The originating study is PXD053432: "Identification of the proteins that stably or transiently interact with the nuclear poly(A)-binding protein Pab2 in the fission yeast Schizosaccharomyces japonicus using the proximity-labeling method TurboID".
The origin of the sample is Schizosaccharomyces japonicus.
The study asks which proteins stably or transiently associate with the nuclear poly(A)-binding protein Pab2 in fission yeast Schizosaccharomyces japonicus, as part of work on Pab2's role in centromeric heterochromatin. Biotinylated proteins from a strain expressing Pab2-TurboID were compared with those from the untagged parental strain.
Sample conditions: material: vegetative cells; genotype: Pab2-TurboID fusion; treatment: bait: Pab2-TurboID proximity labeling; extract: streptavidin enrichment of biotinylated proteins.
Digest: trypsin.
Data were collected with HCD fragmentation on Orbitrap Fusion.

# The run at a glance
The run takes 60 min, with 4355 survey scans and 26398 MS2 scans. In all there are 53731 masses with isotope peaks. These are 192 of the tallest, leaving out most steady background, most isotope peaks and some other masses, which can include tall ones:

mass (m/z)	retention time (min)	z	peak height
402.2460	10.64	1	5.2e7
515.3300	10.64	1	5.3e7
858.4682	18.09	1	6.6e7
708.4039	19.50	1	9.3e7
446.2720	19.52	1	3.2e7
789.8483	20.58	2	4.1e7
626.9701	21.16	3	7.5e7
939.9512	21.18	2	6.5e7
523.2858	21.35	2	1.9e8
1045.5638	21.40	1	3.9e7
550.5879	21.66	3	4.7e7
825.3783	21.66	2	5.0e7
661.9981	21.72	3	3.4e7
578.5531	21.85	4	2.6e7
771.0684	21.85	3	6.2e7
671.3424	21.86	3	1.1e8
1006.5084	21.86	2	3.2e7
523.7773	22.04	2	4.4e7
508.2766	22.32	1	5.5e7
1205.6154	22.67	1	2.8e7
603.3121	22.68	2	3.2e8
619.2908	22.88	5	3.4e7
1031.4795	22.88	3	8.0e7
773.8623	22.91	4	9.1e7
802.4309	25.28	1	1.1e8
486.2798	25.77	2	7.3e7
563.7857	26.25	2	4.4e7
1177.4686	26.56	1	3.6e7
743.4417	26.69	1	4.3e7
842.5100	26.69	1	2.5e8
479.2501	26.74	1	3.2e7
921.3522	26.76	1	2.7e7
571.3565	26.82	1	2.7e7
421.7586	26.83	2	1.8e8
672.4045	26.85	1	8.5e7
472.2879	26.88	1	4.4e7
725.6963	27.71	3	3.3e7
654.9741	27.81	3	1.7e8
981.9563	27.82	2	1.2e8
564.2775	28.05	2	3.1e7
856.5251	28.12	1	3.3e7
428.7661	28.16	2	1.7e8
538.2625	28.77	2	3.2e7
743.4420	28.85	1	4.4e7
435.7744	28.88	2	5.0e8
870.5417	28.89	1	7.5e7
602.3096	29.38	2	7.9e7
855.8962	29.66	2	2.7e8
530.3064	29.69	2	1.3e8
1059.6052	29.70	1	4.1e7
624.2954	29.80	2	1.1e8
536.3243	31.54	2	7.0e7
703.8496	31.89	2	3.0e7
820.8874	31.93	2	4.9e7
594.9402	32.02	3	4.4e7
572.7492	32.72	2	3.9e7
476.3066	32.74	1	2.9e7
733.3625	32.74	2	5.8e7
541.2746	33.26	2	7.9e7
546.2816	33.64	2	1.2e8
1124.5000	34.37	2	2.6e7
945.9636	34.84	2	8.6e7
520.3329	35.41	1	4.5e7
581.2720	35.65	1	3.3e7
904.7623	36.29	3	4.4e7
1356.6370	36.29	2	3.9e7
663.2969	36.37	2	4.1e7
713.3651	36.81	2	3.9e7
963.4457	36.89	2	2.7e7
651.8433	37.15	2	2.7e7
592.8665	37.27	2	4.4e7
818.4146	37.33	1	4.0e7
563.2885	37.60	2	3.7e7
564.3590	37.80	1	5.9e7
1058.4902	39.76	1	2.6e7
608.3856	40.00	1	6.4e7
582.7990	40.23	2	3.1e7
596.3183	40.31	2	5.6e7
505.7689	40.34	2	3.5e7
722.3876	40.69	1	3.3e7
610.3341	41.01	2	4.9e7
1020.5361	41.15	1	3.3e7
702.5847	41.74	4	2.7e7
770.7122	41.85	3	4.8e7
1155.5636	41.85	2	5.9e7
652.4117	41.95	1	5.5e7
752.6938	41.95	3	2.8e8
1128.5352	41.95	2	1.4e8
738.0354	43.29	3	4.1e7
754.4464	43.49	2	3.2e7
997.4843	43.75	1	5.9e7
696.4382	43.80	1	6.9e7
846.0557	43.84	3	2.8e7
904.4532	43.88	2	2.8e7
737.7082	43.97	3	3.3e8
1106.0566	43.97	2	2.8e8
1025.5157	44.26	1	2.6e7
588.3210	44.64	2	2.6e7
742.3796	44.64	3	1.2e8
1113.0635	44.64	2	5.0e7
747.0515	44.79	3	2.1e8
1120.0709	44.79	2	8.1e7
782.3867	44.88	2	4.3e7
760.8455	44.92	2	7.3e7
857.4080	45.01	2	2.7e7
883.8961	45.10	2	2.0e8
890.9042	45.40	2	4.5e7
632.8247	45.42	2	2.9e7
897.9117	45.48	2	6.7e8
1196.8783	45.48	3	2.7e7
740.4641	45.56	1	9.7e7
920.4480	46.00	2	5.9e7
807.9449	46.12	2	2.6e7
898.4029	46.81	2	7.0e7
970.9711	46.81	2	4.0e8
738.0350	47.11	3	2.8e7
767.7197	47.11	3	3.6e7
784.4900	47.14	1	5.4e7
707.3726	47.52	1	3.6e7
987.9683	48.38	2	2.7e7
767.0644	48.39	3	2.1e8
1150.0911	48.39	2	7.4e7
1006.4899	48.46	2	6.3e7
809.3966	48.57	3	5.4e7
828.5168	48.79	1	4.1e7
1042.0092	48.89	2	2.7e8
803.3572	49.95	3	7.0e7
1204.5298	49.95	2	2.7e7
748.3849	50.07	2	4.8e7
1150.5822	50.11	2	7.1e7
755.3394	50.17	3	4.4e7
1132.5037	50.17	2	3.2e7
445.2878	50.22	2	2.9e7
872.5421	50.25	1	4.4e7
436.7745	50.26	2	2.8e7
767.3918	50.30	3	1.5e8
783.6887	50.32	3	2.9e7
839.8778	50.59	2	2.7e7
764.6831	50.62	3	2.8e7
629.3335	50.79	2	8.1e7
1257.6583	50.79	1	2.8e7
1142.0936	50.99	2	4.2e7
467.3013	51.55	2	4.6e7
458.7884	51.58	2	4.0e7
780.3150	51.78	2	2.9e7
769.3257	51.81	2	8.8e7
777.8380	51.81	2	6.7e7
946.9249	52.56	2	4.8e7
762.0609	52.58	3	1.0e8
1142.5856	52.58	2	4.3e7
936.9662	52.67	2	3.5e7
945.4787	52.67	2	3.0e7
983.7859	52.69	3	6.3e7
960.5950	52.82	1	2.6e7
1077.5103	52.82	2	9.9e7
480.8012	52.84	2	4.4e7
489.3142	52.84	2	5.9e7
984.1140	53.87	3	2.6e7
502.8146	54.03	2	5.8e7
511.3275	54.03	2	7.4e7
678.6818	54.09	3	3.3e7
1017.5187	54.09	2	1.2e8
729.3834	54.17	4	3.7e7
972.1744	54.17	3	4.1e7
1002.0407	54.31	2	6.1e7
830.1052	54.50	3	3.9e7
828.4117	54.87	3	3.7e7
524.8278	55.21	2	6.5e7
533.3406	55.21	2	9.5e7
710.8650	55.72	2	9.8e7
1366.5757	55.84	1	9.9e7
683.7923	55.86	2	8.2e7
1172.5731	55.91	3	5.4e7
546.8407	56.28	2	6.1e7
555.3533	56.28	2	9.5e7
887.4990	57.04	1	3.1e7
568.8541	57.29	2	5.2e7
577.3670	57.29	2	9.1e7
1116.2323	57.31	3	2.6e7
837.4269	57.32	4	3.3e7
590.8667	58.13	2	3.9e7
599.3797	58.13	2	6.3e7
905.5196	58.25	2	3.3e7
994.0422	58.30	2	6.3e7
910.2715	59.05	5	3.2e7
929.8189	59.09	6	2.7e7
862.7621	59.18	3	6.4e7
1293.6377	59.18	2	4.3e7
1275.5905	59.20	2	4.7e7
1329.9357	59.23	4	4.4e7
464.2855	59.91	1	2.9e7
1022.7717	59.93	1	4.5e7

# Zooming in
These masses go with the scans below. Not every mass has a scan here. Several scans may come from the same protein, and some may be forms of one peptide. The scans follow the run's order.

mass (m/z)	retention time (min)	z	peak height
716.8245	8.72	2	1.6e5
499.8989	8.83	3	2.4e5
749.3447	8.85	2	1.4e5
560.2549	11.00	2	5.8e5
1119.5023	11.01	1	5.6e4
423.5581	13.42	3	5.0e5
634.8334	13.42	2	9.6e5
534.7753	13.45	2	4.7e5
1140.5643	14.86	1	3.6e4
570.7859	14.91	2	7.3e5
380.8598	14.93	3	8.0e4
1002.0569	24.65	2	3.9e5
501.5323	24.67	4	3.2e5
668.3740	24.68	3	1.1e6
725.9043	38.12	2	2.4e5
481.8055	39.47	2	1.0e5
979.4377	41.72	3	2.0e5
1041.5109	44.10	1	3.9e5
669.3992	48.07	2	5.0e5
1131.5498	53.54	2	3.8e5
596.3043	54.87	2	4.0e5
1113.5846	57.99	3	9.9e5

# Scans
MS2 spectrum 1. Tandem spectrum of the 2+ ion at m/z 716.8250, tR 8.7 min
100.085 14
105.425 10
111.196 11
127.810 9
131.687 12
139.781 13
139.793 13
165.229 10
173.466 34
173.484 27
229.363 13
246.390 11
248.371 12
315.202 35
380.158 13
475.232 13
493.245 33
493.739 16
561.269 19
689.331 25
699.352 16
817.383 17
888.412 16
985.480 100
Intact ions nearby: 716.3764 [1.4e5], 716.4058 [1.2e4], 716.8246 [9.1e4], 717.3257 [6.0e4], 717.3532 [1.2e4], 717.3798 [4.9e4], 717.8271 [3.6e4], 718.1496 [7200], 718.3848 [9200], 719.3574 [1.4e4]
Assignment: SESGSPAQQSNNAR
Probability correct: 90%
Source protein: Ubiquitin-protein ligase E3 RBBP6 family protein (mpe1, B6K0V3)
Annotated peaks: y(9) at 985.48; y(9)++ at 493.25; y(6) at 689.33; y(5) at 561.27; y(7) at 817.38; y(8) at 888.41

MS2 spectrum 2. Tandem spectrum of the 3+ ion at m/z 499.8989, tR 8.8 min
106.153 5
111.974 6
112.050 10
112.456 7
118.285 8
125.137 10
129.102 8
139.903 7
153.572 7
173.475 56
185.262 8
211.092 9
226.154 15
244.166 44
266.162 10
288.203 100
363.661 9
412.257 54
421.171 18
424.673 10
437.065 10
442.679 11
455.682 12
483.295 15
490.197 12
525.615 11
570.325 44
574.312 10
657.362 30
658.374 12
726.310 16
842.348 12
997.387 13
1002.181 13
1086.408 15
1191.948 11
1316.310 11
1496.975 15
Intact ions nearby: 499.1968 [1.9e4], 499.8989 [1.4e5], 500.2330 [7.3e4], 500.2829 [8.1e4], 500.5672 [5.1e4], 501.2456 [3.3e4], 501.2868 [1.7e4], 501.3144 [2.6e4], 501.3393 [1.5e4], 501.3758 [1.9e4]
Assignment: KHTEDDDSSAPAPK
Probability correct: 99%
Source protein: Ubiquitin-protein ligase E3 RBBP6 family protein (mpe1, B6K0V3)
Annotated peaks: y(4) at 412.26; y(6) at 570.33; y(2) at 244.17; y(7) at 657.36; b(7)++ at 421.17; b(6) at 726.31; y(5) at 483.30; b(9)-H2O at 997.39; b(8)-H2O++ at 455.68; b(2) at 266.16; b(6)++ at 363.66; y(1)-H2O at 129.10

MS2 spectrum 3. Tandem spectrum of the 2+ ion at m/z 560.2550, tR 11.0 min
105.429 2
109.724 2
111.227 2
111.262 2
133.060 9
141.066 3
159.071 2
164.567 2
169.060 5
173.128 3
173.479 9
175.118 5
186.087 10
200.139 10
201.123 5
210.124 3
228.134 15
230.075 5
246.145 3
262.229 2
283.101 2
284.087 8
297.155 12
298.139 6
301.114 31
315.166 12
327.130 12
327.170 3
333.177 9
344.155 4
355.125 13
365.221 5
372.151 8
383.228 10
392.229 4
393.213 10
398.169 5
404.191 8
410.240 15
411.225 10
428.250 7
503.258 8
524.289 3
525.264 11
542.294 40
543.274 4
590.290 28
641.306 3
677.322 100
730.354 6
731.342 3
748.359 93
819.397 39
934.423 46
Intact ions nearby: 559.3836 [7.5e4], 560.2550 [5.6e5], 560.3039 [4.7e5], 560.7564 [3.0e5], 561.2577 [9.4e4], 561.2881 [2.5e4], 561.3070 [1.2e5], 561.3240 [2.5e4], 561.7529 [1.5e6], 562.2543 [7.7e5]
Assignment: ANDAASSVNDR
Probability correct: 99%
Source protein: Ubiquitin-protein ligase E3 RBBP6 family protein (mpe1, B6K0V3)
Annotated peaks: y(6) at 677.32; y(7) at 748.36; y(9) at 934.42; y(8) at 819.40; b(3) at 301.11; y(5) at 590.29; b(4)-NH3 at 355.13; b(2) at 186.09; b(4) at 372.15; y(4) at 503.26; y(3) at 404.19; b(3)-NH3 at 284.09; y(7)-H2O at 730.35; y(1) at 175.12; ND internal at 230.08; b(2)-NH3 at 169.06; a(4) at 344.16; b(3)-H2O at 283.10

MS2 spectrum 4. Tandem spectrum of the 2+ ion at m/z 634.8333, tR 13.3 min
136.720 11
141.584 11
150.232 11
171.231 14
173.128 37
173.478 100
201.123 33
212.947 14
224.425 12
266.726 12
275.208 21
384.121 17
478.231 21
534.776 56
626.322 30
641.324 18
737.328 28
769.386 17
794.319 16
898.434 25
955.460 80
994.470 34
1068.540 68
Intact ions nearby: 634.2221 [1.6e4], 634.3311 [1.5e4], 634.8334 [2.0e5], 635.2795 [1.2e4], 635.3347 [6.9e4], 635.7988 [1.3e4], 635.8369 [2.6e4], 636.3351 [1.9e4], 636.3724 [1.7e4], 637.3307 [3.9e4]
Assignment: SILGEQHNDKK
Probability correct: 99%
Source protein: Ubiquitin-protein ligase E3 RBBP6 family protein (mpe1, B6K0V3)
Annotated peaks: y(8) at 955.46; y(9) at 1068.54; y(9)++ at 534.78; a(2) at 173.13; b(9) at 994.47; b(2) at 201.12; p-NH3++ at 626.32; y(7) at 898.43; y(8)++ at 478.23; y(2) at 275.21; y(5) at 641.32; y(6) at 769.39

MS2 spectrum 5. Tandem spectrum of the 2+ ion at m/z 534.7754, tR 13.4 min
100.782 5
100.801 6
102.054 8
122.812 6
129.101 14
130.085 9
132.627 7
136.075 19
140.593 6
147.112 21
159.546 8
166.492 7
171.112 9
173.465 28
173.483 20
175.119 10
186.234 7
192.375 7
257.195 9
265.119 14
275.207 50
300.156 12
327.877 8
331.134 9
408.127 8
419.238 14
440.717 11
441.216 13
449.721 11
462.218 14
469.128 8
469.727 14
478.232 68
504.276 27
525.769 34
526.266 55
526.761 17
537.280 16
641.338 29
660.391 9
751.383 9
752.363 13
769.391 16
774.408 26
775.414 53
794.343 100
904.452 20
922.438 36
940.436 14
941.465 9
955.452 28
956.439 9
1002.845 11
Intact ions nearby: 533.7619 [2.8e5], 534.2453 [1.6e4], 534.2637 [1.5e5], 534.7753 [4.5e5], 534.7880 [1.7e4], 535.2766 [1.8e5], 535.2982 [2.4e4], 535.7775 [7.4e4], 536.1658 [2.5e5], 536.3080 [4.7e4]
Against scan 4, the neutral mass is about 200.12 Da lighter. The two peak together, so the shorter may have broken off the longer in the ion source. Recurring here: that scan's y(2), y(5), y(6), y(8) and y(8)++. Moved by the same mass: scan 4's b(9) to 794.34 (b(7) here).
Assignment: LGEQHNDKK
Probability correct: 99%
Source protein: Ubiquitin-protein ligase E3 RBBP6 family protein (mpe1, B6K0V3)
Annotated peaks: b(7) at 794.34; y(8)++ at 478.23; p-NH3++ at 526.27; y(2) at 275.21; b(8) at 922.44; p-H2O++ at 525.77; y(5) at 641.34; y(8) at 955.45; y(4) at 504.28; y(1) at 147.11; y(6) at 769.39; y(1)-H2O at 129.10; y(6)-NH3 at 752.36; b(3) at 300.16; y(7)-H2O++ at 440.72; y(7)++ at 449.72; b(2) at 171.11; y(6)-H2O at 751.38; y(1)-NH3 at 130.09; y(2)-H2O at 257.20; Imm-E at 102.05

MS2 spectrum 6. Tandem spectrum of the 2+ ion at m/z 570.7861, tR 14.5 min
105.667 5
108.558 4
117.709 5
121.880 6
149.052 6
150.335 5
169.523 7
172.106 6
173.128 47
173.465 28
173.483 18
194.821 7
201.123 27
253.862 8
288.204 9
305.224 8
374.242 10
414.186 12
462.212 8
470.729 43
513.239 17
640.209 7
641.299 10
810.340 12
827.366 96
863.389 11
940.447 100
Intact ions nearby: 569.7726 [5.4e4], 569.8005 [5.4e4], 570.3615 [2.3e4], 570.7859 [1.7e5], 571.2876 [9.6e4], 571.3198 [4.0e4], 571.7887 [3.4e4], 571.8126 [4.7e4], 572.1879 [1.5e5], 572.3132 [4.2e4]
Against scan 4, the neutral mass is about 128.09 Da lighter. Shared peaks include that scan's b(2). Shifted by that mass, divided by the ion's charge: that scan's y(5) to 513.24 (y(4) here), y(6) to 641.30 (y(5) here), y(8) to 827.37 (y(7) here), y(8)++ to 414.19 (y(7)++ here), y(9) to 940.45 (y(8) here).
Assignment: SILGEQHNDK
Probability correct: 90%
Source protein: Ubiquitin-protein ligase E3 RBBP6 family protein (mpe1, B6K0V3)
Annotated peaks: y(8) at 940.45; y(7) at 827.37; a(2) at 173.13; y(8)++ at 470.73; b(2) at 201.12; y(4) at 513.24; y(7)++ at 414.19; y(7)-NH3 at 810.34; y(5) at 641.30; y(8)-NH3++ at 462.21

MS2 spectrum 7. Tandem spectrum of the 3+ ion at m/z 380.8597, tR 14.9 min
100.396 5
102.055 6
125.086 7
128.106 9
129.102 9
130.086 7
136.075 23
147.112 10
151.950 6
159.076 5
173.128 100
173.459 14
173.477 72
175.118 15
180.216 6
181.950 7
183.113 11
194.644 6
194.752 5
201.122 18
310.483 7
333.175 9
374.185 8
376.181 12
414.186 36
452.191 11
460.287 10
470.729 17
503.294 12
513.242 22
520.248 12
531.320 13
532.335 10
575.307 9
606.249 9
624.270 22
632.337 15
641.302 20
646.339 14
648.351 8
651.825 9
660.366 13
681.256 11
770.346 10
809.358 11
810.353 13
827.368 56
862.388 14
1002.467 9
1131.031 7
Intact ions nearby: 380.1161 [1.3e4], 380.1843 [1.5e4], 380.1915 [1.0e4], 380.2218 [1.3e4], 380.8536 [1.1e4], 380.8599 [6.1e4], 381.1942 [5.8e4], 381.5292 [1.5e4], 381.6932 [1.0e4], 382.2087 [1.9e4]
The same neutral mass as scan 6, at another charge and at about the same time. Recurring here: that scan's b(2), y(4), y(5), y(7), y(7)++ and y(8)++.
Assignment: SILGEQHNDK
Probability correct: 99%
Source protein: Ubiquitin-protein ligase E3 RBBP6 family protein (mpe1, B6K0V3)
Annotated peaks: a(2) at 173.13; y(7) at 827.37; y(7)++ at 414.19; y(4) at 513.24; y(5)-NH3 at 624.27; y(5) at 641.30; b(2) at 201.12; y(8)++ at 470.73; y(7)-NH3 at 810.35; y(3) at 376.18; b(2)-H2O at 183.11; GEQH internal at 452.19; y(7)-H2O at 809.36; y(1) at 147.11; y(6) at 770.35; y(1)-H2O at 129.10; y(1)-NH3 at 130.09; Imm-E at 102.06

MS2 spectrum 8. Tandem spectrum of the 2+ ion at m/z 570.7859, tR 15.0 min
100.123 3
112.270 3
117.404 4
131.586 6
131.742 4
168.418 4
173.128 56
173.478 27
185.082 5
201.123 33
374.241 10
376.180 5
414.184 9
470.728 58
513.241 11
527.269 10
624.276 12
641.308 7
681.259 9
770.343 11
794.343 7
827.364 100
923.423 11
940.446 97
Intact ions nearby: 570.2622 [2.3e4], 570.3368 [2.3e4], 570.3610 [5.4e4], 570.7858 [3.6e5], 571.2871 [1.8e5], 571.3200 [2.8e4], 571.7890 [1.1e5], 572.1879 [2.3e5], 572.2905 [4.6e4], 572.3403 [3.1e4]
Same neutral mass as scan 7, in a different charge state and at about the same time. The peaks in common include scan 7's b(2), y(3), y(4), y(6), y(7), y(7)++ and y(8)++.
Assignment: SILGEQHNDK
Probability correct: 99%
Source protein: Ubiquitin-protein ligase E3 RBBP6 family protein (mpe1, B6K0V3)
Annotated peaks: y(7) at 827.36; y(8) at 940.45; y(8)++ at 470.73; a(2) at 173.13; b(2) at 201.12; y(5)-NH3 at 624.28; y(4) at 513.24; y(6) at 770.34; y(8)-NH3 at 923.42; y(9)++ at 527.27; y(7)++ at 414.18; y(3) at 376.18

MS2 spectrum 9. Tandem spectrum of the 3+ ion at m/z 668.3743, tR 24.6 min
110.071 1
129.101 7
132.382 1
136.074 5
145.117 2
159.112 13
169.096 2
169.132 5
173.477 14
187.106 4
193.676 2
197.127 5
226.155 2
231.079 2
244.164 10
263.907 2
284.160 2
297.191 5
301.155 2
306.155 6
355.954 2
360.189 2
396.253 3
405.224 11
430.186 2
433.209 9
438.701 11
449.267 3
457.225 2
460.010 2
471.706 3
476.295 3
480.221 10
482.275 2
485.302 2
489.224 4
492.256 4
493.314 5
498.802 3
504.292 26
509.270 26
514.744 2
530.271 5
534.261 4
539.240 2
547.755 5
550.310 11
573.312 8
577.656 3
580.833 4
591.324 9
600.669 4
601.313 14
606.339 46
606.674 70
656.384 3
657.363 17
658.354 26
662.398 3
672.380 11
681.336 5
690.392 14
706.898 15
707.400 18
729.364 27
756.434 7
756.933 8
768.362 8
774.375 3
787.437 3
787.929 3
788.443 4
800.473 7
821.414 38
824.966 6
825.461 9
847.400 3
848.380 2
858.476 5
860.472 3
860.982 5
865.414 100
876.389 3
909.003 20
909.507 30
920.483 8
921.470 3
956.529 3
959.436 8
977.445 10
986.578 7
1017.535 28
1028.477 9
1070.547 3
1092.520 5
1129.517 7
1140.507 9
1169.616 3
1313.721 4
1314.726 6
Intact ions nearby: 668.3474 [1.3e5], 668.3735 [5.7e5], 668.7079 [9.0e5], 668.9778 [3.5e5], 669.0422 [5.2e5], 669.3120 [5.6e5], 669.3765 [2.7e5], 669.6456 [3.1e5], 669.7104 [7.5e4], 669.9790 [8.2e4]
Assignment: SVPAHVVPAKPVYGATANPK
Probability correct: 99%
Source protein: Ubiquitin-protein ligase E3 RBBP6 family protein (mpe1, B6K0V3)
Annotated peaks: y(18)+++ isotope at 606.67; y(18)+++ at 606.34; y(8) at 821.41; y(18)++ isotope at 909.51; y(10) at 1017.54; PAHVV internal at 504.29; y(10)++ at 509.27; y(7) at 658.35; y(18)++ at 909.00; y(14)++ isotope at 707.40; y(13)++ at 657.36; y(14)++ at 706.90; b(7) at 690.39; a(2) at 159.11; b(7)-H2O at 672.38; VPAH internal at 405.22; y(2) at 244.16; y(16)++ isotope at 825.46; b(6) at 591.32; y(15)++ isotope at 756.93; y(11)++ at 573.31; y(9) at 920.48; y(15)++ at 756.43; y(1)-H2O at 129.10; b(10) at 986.58; y(16)++ at 824.97; PAH internal at 306.16; y(13) isotope at 1314.73; Imm-Y at 136.07; b(9) at 858.48; PAK internal at 297.19; PAKPV internal at 493.31; y(13) at 1313.72; b(2) at 187.11; b(5) at 492.26; b(8) at 787.44; b(16)++ at 787.93; y(17)++ at 860.47; a(7) at 662.40; PVY internal at 360.19; b(3) at 284.16; y(2)-H2O at 226.16; b(2)-H2O at 169.10; Imm-H at 110.07

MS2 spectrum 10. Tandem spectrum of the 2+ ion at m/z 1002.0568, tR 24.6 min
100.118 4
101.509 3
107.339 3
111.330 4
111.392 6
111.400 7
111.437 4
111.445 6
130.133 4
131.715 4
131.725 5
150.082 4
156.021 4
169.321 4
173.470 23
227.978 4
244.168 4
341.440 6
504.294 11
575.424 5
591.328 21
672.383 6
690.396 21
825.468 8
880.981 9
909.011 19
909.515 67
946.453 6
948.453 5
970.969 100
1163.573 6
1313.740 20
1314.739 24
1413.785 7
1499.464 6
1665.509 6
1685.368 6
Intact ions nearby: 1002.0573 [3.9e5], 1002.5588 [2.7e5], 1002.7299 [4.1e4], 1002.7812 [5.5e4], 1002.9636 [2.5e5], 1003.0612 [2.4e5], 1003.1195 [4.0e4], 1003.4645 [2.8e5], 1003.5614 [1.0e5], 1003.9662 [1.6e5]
The same neutral mass as scan 9, in a different charge state and at about the same time. Shared peaks include scan 9's b(6), b(7), y(2) and y(18)++.
Assignment: SVPAHVVPAKPVYGATANPK
Probability correct: 60%
Could also be: none of these 40%
Source protein: Ubiquitin-protein ligase E3 RBBP6 family protein (mpe1, B6K0V3), if the peptide is right
Annotated peaks: b(7) at 690.40; b(6) at 591.33; y(18)++ at 909.01; PAHVV internal at 504.29; b(7)-H2O at 672.38; y(2) at 244.17

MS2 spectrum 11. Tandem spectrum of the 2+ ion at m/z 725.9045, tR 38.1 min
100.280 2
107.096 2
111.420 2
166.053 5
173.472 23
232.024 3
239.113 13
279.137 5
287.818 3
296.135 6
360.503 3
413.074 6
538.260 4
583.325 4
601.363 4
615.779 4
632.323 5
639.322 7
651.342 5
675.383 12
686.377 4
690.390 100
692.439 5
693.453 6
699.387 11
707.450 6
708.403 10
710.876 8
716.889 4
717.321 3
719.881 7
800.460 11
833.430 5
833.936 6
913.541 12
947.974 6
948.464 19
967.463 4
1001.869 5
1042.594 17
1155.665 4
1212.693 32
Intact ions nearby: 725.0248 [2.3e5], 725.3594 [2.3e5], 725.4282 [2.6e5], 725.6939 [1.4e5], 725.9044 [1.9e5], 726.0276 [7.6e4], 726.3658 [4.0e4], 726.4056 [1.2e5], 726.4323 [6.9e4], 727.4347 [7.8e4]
Assignment: THGLELTTNPLVR
Probability correct: 99%
Source protein: Succinate-semialdehyde dehydrogenase (ssd1, B6K3V2)
Annotated peaks: y(11) at 1212.69; y(9) at 1042.59; b(2) at 239.11; y(8) at 913.54; y(12)++ at 675.38; y(7) at 800.46; b(3) at 296.14; b(6) at 651.34; y(10) at 1155.67; b(5) at 538.26; p-H2O++ at 716.89

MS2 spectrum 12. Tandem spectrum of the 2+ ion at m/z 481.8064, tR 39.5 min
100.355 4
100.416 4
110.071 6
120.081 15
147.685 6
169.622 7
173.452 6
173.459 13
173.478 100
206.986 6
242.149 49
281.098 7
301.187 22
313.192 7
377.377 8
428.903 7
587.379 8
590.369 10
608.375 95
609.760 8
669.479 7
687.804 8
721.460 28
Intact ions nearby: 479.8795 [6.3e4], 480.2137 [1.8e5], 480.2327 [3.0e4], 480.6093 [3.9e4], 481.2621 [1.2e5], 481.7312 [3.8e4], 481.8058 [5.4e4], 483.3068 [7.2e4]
Assignment: IQIPPLPGK
Probability correct: 70%
Could also be: none of these 30%
Source protein: Sorting nexin-3 (snx3, B6JVA7), if the peptide is right
Annotated peaks: y(6) at 608.38; b(2) at 242.15; y(7) at 721.46; y(3) at 301.19

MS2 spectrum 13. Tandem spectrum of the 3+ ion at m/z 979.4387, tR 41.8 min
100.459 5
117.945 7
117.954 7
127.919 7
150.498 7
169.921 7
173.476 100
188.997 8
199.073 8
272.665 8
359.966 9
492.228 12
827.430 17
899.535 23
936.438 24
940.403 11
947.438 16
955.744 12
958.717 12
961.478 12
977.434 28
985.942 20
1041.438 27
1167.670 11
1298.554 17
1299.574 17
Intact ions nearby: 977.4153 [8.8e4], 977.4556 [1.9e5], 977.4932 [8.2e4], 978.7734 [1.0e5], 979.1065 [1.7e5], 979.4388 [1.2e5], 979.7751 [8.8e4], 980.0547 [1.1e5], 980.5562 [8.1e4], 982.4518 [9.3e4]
Assignment: TGNTFEVTNPGTC[Carbamidomethyl]GTVGSLTDM[Oxidation]SVDETK as its M+2 isotope
Probability correct: 60%
Could also be: none of these 40%
Source protein: Succinate-semialdehyde dehydrogenase (ssd1, B6K3V2), if the peptide is right
Annotated peaks: y(19)-NH3++ at 977.43; y(9) at 1041.44; y(19)++ at 985.94; y(12) at 1298.55; y(4) at 492.23; y(8) at 940.40

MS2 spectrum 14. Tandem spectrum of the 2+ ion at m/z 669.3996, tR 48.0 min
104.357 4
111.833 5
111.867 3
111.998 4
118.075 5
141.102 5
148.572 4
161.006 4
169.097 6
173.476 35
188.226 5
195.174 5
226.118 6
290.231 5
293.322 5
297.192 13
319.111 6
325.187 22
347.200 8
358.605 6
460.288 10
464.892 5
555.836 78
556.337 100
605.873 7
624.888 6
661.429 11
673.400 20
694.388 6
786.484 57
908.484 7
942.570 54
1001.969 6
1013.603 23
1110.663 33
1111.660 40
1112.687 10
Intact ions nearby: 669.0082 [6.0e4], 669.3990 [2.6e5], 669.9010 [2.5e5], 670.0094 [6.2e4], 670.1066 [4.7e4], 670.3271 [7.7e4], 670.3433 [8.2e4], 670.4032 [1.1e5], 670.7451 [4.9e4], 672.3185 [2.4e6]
Assignment: AGVPAGVINVITAR
Probability correct: 99%
Source protein: Succinate-semialdehyde dehydrogenase (ssd1, B6K3V2)
Annotated peaks: y(11)++ isotope at 556.34; y(11)++ at 555.84; y(7) at 786.48; y(9) at 942.57; y(11) isotope at 1111.66; y(11) at 1110.66; y(10) at 1013.60; b(4) at 325.19; y(6) at 673.40; a(4) at 297.19; y(4) at 460.29; y(3) at 347.20; PAG internal at 226.12; PA internal at 169.10; PA-CO internal at 141.10

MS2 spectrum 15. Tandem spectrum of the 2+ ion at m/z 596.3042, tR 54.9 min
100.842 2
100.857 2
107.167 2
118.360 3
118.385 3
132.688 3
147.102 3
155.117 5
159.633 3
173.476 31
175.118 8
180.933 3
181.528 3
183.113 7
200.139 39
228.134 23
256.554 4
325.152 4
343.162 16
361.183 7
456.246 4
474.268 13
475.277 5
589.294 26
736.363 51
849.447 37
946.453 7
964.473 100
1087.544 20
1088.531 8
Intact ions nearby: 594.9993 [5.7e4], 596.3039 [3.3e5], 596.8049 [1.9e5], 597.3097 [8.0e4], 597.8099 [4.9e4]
Assignment: NLDLFDLADR
Probability correct: 99%
Source protein: Succinate-semialdehyde dehydrogenase (ssd1, B6K3V2)
Annotated peaks: y(8) at 964.47; y(6) at 736.36; a(2) at 200.14; y(7) at 849.45; y(5) at 589.29; b(2) at 228.13; b(3) at 343.16; y(4) at 474.27; y(1) at 175.12; y(3) at 361.18; b(3)-H2O at 325.15; b(4) at 456.25

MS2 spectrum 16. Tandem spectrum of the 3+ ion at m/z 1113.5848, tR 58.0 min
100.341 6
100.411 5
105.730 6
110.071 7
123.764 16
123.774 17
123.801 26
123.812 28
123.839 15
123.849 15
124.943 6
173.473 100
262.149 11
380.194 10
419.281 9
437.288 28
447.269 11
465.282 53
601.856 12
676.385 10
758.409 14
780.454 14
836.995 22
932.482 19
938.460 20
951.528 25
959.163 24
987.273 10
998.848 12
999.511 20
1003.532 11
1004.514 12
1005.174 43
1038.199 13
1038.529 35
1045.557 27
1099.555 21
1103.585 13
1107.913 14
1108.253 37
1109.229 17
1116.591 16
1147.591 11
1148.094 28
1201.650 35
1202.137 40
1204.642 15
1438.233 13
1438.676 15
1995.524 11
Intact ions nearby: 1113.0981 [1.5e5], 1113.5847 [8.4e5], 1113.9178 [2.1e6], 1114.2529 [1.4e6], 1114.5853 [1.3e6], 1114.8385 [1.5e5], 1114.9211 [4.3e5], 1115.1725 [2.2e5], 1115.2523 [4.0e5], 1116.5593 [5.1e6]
Assignment: GVIRFC[Carbamidomethyl]VVNNDNNPESFVILTGLKNIFMK
Probability correct: 55%
Could also be: none of these 45%
Source protein: Histone acetyltransferase GCN5 (gcn5, B6K151), if the peptide is right
Annotated peaks: p-NH3+++ isotope at 1108.25; y(20)++ isotope at 1148.09; b(9) at 1045.56; y(21)++ at 1204.64; p-NH3+++ at 1107.91; y(6) at 780.45; y(7)++ at 447.27; y(20)++ at 1147.59

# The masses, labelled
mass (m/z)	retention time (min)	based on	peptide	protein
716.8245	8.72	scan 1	SESGSPAQQSNNAR	mpe1
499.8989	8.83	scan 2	KHTEDDDSSAPAPK	mpe1
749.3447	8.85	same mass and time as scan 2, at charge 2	KHTEDDDSSAPAPK	mpe1
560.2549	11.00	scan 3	ANDAASSVNDR	mpe1
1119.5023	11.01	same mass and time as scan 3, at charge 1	ANDAASSVNDR	mpe1
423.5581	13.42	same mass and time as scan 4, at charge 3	SILGEQHNDKK	mpe1
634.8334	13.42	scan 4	SILGEQHNDKK	mpe1
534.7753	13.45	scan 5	LGEQHNDKK	mpe1
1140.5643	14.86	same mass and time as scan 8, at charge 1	SILGEQHNDK	mpe1
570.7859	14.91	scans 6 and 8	SILGEQHNDK	mpe1
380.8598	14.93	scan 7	SILGEQHNDK	mpe1
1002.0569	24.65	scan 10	SVPAHVVPAKPVYGATANPK (uncertain)	mpe1, if the peptide is right
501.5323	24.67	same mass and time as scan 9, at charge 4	SVPAHVVPAKPVYGATANPK	mpe1
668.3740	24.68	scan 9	SVPAHVVPAKPVYGATANPK	mpe1
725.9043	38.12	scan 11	THGLELTTNPLVR	ssd1
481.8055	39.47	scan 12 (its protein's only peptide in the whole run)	IQIPPLPGK (uncertain)	snx3, if the peptide is right (rests on one peptide)
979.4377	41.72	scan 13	TGNTFEVTNPGTC[Carbamidomethyl]GTVGSLTDM[Oxidation]SVDETK as its M+2 isotope (uncertain)	ssd1, if the peptide is right
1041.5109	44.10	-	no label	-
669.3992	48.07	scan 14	AGVPAGVINVITAR	ssd1
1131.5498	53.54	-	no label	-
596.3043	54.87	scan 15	NLDLFDLADR	ssd1
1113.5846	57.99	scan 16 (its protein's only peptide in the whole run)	GVIRFC[Carbamidomethyl]VVNNDNNPESFVILTGLKNIFMK (uncertain)	gcn5, if the peptide is right (rests on one peptide)

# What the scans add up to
- Scans 1, 2, 3, 4, 5, 6, 7, 8 and 9: 7 peptides of Ubiquitin-protein ligase E3 RBBP6 family protein (mpe1, B6K0V3). These scans cover residues 345-366, 371-384, 389-408 and 467-480 of its 488 residues. Scan 10 may belong here too.
- Scans 11, 14 and 15: 3 peptides of Succinate-semialdehyde dehydrogenase (ssd1, B6K3V2). These scans cover residues 89-98, 289-302 and 306-318 of its 575 residues. Scan 13 may belong here too.